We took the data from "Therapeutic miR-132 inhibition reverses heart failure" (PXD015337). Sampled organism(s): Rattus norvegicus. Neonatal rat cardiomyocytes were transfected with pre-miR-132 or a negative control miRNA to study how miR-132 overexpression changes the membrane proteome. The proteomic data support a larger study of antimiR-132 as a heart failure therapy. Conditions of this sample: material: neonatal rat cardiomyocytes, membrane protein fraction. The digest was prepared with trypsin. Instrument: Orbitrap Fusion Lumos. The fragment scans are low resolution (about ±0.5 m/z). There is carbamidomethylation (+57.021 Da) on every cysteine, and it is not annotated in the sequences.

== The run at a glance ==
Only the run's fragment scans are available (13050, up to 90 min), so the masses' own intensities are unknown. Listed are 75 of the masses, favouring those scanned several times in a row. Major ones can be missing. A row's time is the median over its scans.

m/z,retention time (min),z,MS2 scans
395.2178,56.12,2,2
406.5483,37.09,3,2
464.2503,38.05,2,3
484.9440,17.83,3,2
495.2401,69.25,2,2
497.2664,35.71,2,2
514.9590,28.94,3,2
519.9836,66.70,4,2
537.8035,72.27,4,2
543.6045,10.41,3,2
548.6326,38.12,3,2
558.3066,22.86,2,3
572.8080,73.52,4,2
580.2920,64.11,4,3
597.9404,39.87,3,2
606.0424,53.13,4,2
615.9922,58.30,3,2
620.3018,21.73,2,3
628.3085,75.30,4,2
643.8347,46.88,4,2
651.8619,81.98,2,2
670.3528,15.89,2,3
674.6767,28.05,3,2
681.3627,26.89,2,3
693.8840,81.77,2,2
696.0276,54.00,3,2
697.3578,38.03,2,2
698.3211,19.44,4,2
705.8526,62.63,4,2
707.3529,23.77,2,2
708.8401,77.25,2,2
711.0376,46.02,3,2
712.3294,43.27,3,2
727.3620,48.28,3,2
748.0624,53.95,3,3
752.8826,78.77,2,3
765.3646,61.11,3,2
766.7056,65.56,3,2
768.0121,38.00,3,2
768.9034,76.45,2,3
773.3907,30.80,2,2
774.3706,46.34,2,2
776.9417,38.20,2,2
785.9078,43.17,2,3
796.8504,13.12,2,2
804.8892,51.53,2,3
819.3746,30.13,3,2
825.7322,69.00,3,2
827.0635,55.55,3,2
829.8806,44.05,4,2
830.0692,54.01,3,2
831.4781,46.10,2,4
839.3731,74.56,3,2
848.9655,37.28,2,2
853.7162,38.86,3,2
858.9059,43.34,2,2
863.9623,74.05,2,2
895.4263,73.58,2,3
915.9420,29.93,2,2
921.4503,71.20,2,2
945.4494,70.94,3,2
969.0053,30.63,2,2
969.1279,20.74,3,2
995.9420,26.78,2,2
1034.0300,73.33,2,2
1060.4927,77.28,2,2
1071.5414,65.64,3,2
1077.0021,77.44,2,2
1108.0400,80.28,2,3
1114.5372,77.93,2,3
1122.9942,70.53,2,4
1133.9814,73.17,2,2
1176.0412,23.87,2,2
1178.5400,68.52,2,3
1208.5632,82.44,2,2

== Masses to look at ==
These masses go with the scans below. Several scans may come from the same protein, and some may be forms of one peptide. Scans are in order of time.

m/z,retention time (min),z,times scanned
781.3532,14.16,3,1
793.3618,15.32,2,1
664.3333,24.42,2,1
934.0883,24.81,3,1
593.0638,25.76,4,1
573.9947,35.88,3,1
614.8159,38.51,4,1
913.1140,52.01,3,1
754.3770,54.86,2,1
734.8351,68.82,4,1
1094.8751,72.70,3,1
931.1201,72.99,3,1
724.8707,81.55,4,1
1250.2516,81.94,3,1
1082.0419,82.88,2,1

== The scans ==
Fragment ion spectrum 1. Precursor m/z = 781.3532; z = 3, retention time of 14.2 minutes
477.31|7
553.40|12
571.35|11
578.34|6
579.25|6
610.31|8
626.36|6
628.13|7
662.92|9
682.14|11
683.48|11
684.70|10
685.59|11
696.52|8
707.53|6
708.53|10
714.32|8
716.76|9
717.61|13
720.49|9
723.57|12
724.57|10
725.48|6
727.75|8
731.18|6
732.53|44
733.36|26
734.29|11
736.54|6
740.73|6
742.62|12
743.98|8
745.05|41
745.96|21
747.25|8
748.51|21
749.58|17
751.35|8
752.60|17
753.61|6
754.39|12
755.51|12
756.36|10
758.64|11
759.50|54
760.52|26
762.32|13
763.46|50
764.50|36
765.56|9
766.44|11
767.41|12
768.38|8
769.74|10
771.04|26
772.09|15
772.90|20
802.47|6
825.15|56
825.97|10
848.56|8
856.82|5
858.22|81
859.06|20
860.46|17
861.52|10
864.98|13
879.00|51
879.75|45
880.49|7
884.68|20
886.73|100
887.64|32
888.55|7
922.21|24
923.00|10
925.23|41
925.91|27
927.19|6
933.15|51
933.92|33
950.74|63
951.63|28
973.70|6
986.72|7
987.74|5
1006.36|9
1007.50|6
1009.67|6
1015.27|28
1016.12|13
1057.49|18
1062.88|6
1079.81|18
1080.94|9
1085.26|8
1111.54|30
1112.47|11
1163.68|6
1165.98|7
Top hit: SPEEGAGPEPSGQSPATDSTRER (90%)
Annotation:
763.46	y6
696.52	y13++
745.05	y14++
858.22	y16++
886.73	y17++
922.21	y18++
950.74	y19++
1015.27	y20++
1079.81	y21++
571.35	b6

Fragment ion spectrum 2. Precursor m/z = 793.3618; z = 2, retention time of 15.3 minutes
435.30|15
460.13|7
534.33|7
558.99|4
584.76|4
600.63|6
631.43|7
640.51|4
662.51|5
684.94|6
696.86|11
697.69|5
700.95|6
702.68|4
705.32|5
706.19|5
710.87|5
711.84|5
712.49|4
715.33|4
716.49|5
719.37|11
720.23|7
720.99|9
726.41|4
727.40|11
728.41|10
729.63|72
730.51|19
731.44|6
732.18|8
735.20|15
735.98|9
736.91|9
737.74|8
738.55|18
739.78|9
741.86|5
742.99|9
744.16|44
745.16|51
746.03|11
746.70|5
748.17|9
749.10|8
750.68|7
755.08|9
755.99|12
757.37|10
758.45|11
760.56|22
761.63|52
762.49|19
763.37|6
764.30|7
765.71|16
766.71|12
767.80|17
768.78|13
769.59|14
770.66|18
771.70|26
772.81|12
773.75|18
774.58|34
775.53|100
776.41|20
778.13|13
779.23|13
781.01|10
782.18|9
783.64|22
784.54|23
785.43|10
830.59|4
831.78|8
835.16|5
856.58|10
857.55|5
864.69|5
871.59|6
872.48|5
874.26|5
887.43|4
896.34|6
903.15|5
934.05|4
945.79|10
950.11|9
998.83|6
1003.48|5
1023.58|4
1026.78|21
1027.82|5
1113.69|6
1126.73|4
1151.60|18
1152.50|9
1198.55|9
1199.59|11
Top hit: GAPCSDAAGHQVPYR (99%)
Annotation:
435.30	y3
534.33	y4
662.51	y5
856.58	y7
1113.69	y10
729.63	y13++
1151.60	b12
712.49	b8-H2O
784.54	parent-H2O++
857.55	y7 M+1
1152.50	b12 M+1

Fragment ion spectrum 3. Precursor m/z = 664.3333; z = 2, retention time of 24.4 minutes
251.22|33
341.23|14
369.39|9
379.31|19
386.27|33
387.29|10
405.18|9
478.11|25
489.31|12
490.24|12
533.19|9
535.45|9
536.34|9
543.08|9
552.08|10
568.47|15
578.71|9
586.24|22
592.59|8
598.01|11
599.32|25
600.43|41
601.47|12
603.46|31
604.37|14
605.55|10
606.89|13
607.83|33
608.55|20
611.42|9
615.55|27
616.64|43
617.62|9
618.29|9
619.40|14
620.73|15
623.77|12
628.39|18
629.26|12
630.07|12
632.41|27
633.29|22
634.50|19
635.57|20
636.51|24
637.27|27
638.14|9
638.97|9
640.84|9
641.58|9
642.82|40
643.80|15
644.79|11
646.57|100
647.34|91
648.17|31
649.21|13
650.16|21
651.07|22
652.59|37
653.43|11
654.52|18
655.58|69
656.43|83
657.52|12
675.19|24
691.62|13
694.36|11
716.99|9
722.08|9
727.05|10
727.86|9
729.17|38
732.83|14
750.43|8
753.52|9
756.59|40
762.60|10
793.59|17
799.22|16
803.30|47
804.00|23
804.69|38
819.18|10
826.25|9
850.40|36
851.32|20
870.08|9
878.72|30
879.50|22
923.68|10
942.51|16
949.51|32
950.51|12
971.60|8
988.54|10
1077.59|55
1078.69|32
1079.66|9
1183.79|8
Top hit: LHQVWYDNPR (98%)
Annotation:
386.27	y3
850.40	y6
949.51	y7
1077.59	y8
607.83	y9++
251.22	b2
379.31	b3
942.51	b7
655.58	parent-H2O++
387.29	y3 M+1
851.32	y6 M+1
950.51	y7 M+1
1078.69	y8 M+1

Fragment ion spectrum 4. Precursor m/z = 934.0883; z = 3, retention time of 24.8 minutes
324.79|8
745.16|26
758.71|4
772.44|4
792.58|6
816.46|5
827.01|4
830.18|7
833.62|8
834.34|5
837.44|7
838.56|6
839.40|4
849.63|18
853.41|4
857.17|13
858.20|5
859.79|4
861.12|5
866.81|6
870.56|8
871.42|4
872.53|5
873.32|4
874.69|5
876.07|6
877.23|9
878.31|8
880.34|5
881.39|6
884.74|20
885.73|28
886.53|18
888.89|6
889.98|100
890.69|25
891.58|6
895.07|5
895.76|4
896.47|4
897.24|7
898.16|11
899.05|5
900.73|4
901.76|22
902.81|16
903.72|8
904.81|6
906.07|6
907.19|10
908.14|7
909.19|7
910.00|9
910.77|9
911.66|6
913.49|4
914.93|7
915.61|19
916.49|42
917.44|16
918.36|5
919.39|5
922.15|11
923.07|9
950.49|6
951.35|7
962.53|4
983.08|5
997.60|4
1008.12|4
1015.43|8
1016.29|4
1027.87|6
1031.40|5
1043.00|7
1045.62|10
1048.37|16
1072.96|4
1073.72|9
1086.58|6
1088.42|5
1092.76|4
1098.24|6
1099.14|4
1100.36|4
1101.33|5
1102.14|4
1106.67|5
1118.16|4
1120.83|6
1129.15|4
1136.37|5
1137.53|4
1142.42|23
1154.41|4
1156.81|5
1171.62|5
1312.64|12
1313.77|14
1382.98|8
Compared with scan 1, this peptide measures about 458.21 Da heavier. Shared peaks include scan 1's y14++, y18++ and y19++.
Top hit: (ac)-MERSPEEGAGPEPSGQSPATDSTRER (90%)
Annotation:
745.16	y14++
922.15	y18++
950.49	y19++
833.62	y24+++
772.44	b6
1086.58	b10
1312.64	b12
884.74	b17++
1313.77	b25++

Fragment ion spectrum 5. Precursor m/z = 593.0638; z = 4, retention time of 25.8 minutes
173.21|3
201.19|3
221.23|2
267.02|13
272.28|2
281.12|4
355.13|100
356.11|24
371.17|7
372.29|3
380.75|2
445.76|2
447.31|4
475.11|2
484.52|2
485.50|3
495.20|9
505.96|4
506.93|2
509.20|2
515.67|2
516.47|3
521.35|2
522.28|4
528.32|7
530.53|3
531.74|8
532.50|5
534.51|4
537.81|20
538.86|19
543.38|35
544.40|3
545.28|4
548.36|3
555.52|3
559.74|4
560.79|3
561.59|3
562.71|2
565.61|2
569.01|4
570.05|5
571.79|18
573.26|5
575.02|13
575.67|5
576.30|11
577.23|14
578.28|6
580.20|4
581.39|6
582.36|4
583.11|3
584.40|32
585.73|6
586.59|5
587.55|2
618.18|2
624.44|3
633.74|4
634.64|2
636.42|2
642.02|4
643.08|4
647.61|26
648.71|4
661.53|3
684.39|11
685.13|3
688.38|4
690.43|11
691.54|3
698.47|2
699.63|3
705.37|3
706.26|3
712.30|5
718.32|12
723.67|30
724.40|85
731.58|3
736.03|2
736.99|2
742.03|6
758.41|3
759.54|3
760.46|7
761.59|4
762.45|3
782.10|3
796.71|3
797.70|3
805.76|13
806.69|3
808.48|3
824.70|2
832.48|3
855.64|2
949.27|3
Top hit: SLTQAKEESEKQLHLAEAQTK (99%)
Annotation:
447.31	y4
576.30	y5
760.46	y7
495.20	y13+++
723.67	y19+++
201.19	b2
758.41	b7
805.76	b14++
543.38	b10-H2O++
575.02	b15+++ or y15-H2O+++
647.61	y17+++ or y6
684.39	y18-H2O+++ or y18-NH3+++
761.59	y7 M+1

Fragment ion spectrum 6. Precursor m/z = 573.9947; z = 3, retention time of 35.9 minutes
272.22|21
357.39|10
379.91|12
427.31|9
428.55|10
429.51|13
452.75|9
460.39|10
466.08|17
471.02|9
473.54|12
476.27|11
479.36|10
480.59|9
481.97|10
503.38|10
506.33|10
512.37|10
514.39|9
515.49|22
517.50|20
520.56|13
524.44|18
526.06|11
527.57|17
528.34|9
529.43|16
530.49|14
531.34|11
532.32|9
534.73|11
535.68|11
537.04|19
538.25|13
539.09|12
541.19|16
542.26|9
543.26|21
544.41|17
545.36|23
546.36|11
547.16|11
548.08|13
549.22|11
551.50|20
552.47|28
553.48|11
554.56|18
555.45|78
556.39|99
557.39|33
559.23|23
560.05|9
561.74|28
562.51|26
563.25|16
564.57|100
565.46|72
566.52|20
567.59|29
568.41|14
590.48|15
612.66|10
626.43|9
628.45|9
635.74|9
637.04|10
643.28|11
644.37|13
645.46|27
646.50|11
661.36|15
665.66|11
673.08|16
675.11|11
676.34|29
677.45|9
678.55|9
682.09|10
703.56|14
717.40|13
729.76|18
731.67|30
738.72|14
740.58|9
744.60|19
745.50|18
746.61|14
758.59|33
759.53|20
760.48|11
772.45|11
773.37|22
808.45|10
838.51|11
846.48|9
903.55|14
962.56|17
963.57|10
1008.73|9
Top hit: RLTGQFCVIQTLKR (99%)
Annotation:
517.50	y4
645.46	y5
758.59	y6
429.51	y7++
556.39	b5
703.56	b6
962.56	b8
481.97	b8++
557.39	b5 M+1
646.50	y5 M+1
759.53	y6 M+1
963.57	b8 M+1

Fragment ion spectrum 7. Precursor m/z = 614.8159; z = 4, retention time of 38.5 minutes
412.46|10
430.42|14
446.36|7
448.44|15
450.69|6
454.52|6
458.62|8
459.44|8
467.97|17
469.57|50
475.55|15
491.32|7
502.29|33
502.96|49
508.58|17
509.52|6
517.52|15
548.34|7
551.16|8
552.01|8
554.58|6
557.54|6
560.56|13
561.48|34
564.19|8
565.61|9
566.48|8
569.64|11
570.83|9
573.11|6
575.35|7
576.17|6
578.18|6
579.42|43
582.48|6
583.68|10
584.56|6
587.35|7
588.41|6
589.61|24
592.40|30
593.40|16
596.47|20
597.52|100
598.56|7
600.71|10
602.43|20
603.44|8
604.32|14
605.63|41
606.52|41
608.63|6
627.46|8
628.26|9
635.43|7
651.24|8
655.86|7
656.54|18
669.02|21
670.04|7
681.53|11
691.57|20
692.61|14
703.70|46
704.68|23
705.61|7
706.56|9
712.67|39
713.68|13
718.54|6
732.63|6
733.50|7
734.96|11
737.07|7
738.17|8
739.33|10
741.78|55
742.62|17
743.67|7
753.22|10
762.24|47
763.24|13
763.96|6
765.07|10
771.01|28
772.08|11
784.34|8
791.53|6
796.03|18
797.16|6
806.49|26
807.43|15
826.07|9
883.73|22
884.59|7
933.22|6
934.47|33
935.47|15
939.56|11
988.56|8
Top hit: KGNKEPNPMVQLSVQDVTQESK (99%)
Annotation:
491.32	y4
592.40	y5
691.57	y6
806.49	y7
934.47	y8
681.53	y12++
669.02	b12++
712.67	b13++
762.24	b14++
826.07	b15++
883.73	b16++
807.43	y7 M+1
935.47	y8 M+1

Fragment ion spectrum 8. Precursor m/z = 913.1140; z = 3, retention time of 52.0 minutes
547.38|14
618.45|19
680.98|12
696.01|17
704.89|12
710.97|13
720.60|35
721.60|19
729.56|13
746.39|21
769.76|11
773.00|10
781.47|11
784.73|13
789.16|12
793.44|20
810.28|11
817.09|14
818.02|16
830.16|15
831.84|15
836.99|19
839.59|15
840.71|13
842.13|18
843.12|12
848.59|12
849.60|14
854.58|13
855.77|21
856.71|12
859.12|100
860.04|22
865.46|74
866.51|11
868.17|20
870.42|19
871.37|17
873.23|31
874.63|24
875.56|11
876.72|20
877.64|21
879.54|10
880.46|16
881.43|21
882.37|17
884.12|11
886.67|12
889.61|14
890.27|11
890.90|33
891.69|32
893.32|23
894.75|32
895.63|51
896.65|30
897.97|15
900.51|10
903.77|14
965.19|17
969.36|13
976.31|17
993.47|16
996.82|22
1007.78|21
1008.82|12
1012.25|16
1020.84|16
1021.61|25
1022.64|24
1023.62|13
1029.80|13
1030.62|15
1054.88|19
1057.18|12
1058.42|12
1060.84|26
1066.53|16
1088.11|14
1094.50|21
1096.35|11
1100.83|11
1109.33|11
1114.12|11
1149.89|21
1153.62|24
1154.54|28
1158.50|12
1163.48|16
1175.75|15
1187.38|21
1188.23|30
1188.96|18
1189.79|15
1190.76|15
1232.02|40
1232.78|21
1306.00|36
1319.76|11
Top hit: KFFQEEVIPYHEEWEKAGEVSR (99%)
Annotation:
547.38	y5
618.45	y6
746.39	y7
1319.76	y11
859.12	y14++
965.19	y16++
1232.02	y20++
1021.61	b8

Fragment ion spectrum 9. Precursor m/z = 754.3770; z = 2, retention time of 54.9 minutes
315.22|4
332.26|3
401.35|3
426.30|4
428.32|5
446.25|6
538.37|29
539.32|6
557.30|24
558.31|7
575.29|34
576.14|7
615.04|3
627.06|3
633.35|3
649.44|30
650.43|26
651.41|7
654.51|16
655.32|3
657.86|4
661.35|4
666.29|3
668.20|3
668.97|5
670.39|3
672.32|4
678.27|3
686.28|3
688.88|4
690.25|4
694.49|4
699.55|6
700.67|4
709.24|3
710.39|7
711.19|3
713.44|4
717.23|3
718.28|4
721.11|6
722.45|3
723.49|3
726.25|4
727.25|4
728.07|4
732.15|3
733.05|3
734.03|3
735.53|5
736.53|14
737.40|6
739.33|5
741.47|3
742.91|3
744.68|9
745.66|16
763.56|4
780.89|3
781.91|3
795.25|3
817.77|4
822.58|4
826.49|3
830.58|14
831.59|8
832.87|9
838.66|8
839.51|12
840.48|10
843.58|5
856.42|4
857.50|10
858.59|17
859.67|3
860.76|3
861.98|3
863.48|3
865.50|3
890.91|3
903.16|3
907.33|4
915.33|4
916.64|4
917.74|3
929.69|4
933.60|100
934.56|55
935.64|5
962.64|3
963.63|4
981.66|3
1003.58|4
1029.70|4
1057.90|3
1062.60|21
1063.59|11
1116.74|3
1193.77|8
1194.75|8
Top hit: ATAAMEPPSLFGSTK (99%)
Annotation:
933.60	y9
1062.60	y10
1193.77	y11
315.22	b4
446.25	b5
575.29	b6
672.32	b7
856.42	b9
1116.74	b11
722.45	y7-NH3
428.32	b5-H2O
557.30	b6-H2O
654.51	b7-H2O
745.66	parent-H2O++
558.31	b6-H2O M+1
576.14	b6 M+1
655.32	b7-H2O M+1
934.56	y9 M+1
1063.59	y10 M+1

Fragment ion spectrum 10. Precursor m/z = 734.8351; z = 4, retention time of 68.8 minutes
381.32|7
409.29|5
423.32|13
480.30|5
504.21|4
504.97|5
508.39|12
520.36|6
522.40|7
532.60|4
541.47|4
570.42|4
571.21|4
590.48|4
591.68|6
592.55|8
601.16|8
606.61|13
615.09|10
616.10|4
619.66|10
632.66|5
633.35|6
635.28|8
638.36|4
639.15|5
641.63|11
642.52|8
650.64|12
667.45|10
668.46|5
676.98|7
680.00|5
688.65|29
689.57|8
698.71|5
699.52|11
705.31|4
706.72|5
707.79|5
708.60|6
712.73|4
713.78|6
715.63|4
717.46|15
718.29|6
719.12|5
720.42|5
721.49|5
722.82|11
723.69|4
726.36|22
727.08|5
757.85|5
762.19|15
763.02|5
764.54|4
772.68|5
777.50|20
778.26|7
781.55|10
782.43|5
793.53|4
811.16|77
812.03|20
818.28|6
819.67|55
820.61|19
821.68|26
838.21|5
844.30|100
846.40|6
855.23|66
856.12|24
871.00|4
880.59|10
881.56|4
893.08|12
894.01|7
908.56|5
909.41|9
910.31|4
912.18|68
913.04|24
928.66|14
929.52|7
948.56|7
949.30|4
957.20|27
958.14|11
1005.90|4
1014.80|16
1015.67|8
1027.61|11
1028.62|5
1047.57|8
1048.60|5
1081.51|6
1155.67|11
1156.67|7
Top hit: RDFTFNQDGFADFPDMVHELHQGGR (90%)
Annotation:
688.65	y12++
762.19	y13++
819.67	y14++
855.23	y15++
928.66	y16++
957.20	y17++
1014.80	y18++
520.36	b4
909.41	b7
1081.51	b9
615.09	b10++
667.45	y6 or b5
781.55	b13++ or b6
910.31	b7 M+1

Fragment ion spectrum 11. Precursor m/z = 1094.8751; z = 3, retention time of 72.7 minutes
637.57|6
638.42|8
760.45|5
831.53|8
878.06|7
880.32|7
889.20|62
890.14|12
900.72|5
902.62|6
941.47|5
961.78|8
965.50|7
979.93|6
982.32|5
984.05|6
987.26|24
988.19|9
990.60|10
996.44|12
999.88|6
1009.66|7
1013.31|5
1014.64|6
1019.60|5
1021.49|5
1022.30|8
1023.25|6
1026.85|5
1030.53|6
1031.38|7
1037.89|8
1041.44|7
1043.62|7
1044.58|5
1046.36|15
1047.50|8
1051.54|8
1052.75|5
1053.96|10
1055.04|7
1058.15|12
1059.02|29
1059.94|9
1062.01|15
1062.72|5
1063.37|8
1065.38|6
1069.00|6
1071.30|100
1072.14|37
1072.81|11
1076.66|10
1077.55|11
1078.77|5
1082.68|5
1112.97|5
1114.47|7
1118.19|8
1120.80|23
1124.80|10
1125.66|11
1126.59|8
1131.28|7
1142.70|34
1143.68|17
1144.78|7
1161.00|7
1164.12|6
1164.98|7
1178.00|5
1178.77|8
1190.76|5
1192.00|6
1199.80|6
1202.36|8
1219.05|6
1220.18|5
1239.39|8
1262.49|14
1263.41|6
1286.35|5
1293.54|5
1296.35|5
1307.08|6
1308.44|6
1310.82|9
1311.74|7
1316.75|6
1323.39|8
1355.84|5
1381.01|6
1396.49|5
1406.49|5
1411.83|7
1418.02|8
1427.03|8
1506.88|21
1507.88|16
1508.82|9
Top hit: FLAVSQNPADVPAPVPTGSQEFGAADQQGDLR (90%)
Annotation:
1030.53	y10
889.20	y17++
987.26	y19++
1071.30	y21++
1120.80	y22++
1262.49	y25++
760.45	b7
1043.62	b10
1142.70	b11
1506.88	b15
1053.96	b21++
1062.01	y21-H2O++
1125.66	b11-NH3
1044.58	b10 M+1
1126.59	b11-NH3 M+1
1143.68	b11 M+1
1507.88	b15 M+1

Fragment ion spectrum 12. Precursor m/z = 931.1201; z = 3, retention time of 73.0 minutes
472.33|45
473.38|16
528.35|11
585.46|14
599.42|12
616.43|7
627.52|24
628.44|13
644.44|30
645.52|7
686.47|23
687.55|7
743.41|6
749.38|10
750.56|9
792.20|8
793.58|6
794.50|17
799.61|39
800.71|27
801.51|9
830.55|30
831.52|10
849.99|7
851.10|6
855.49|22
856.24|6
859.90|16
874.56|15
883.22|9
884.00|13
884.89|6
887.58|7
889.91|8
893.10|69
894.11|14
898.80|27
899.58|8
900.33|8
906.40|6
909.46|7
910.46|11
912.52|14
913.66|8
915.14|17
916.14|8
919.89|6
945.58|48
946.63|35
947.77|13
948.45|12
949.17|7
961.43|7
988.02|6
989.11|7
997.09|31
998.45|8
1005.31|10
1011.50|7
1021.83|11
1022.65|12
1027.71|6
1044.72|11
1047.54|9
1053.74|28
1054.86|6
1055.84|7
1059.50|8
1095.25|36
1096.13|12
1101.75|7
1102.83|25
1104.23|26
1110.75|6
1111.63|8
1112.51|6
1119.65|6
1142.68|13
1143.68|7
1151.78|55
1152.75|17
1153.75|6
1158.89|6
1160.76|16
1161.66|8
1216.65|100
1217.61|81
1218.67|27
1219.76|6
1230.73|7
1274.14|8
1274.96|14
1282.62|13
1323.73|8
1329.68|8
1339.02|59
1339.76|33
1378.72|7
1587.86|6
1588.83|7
Top hit: MKPIEEGLEDDDEVFVPVSPAHQLP (99%)
Annotation:
749.38	y7
945.58	y9
1044.72	y10
883.22	y16++
599.42	b5
1142.68	b10
874.56	b15++
1339.02	b24++
893.10	b24+++
644.44	y6-H2O
915.14	b16-H2O++
645.52	y6-H2O M+1
946.63	y9 M+1
1143.68	b10 M+1

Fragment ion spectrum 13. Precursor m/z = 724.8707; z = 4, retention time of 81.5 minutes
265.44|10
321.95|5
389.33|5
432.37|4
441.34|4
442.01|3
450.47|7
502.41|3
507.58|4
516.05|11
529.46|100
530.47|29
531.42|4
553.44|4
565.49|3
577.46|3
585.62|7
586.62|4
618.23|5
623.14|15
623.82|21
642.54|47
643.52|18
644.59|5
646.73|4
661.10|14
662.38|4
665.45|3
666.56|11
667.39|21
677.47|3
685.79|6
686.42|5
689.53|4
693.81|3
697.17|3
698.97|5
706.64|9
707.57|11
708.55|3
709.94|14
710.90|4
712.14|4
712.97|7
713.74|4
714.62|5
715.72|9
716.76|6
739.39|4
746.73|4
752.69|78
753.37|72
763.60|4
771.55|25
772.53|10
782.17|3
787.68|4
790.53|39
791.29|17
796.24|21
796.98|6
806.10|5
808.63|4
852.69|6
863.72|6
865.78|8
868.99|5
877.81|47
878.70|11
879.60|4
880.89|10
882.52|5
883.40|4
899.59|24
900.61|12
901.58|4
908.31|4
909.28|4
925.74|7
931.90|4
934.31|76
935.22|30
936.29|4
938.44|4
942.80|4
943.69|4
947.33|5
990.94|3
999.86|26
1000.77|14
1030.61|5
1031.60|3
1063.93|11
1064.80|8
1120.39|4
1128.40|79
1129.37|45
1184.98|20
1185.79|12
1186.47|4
Top hit: LPASALLGEENKGFYYLMQELPQER (99%)
Annotation:
432.37	y3
529.46	y4
265.44	y4++
642.54	y5
771.55	y6
899.59	y7
1030.61	y8
516.05	y8++
553.44	b6
666.56	b7
852.69	b9
796.24	b15++
877.81	b16++
934.31	b17++
999.86	b18++
1063.93	b19++
1128.40	b20++
1184.98	b21++
530.47	y4 M+1
643.52	y5 M+1
772.53	y6 M+1
900.61	y7 M+1
1031.60	y8 M+1

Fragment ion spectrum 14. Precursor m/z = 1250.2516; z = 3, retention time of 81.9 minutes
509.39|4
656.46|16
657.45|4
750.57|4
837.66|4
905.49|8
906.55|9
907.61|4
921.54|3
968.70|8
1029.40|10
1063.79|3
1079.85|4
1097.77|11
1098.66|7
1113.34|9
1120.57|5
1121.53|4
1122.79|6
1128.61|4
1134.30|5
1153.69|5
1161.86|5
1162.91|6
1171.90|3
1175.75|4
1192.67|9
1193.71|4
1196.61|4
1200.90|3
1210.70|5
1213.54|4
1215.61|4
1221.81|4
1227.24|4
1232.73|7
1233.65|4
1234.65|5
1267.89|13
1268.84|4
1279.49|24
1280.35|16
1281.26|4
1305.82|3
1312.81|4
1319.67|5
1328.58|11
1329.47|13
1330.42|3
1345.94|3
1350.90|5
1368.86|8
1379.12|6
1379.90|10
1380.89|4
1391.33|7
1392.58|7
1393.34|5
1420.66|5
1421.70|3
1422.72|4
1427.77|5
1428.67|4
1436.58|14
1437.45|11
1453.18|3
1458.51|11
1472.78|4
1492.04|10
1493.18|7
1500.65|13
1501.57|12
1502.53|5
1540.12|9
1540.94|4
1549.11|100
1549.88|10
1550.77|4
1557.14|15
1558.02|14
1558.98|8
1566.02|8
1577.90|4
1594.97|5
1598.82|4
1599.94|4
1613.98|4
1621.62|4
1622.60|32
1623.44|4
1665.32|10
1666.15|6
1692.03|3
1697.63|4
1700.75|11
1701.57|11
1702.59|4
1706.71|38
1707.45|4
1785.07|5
Top hit: YWASELQNTVAYQCVQLHGGWGYMWEYPIAK (99%)
Annotation:
906.55	y7
968.70	y16++
1279.49	y21++
1328.58	y22++
1436.58	y24++
1557.14	y26++
1192.67	b10
1500.65	y12 or y25++
1700.75	y29++ or b28-H2O++
1193.71	b10 M+1

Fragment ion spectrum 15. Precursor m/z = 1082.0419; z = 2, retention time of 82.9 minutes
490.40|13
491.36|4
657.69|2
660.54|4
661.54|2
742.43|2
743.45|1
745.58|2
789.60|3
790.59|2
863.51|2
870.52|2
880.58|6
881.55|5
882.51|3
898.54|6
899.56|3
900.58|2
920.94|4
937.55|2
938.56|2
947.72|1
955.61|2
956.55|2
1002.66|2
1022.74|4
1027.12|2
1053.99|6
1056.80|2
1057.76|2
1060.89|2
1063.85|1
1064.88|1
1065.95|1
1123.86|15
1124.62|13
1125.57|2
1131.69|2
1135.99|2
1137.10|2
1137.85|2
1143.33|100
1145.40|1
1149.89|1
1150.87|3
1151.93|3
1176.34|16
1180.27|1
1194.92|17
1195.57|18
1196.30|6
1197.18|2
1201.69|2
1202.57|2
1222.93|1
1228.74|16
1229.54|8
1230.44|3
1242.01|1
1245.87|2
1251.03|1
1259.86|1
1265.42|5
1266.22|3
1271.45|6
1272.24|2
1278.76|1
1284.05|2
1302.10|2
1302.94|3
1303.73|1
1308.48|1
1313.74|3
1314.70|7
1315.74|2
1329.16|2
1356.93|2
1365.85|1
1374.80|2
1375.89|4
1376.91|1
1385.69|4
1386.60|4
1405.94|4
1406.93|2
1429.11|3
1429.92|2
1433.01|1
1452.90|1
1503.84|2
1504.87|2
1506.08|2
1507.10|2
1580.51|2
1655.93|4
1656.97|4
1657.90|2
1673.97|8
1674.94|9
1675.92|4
Top hit: SVYITFSSFENVEGLPAFR (90%)
Annotation:
490.40	y4
660.54	y6
789.60	y7
1131.69	y10
1374.80	b12
1503.84	b13
1673.97	b15
870.52	y8-H2O
1655.93	b15-H2O
491.36	y4 M+1
661.54	y6 M+1
790.59	y7 M+1
1504.87	b13 M+1
1674.94	b15 M+1

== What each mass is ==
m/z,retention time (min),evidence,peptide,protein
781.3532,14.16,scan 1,SPEEGAGPEPSGQSPATDSTRER,Esyt1
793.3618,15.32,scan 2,GAPCSDAAGHQVPYR,Ctbs
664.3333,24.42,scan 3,LHQVWYDNPR,Ctbs
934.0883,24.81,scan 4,(ac)-MERSPEEGAGPEPSGQSPATDSTRER,Esyt1
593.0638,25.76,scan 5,SLTQAKEESEKQLHLAEAQTK,Rrbp1
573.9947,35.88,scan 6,RLTGQFCVIQTLKR,Popdc1
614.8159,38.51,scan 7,KGNKEPNPMVQLSVQDVTQESK,Esyt1
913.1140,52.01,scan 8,KFFQEEVIPYHEEWEKAGEVSR,Acadl
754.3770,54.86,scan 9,ATAAMEPPSLFGSTK,Nup50
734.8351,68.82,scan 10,RDFTFNQDGFADFPDMVHELHQGGR,Gaa
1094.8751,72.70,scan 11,FLAVSQNPADVPAPVPTGSQEFGAADQQGDLR,Golga2
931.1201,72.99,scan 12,MKPIEEGLEDDDEVFVPVSPAHQLP,Popdc1
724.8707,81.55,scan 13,LPASALLGEENKGFYYLMQELPQER,Acadl
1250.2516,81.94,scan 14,YWASELQNTVAYQCVQLHGGWGYMWEYPIAK,Acadl
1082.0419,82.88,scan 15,SVYITFSSFENVEGLPAFR,Scarb2

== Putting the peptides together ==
- Scans 1, 4 and 7: 3 peptides of Extended synaptotagmin-1 (Esyt1, Q9Z1X1). These scans cover residues 1-26 and 486-507 of its 1088 residues.
- Scans 2 and 3: 2 peptides of Di-N-acetylchitobiase (Ctbs, Q01460). These scans cover residues 263-277 and 310-319 of its 367 residues.
- Scans 6 and 12: 2 peptides of Popeye domain-containing protein 1 (Popdc1, Q3BCU4). These scans cover residues 144-157 and 332-356 of its 356 residues.
- Scans 8, 13 and 14: 3 peptides of Long-chain specific acyl-CoA dehydrogenase, mitochondrial (Acadl, P15650). These scans cover residues 66-87, 268-292 and 370-400 of its 430 residues.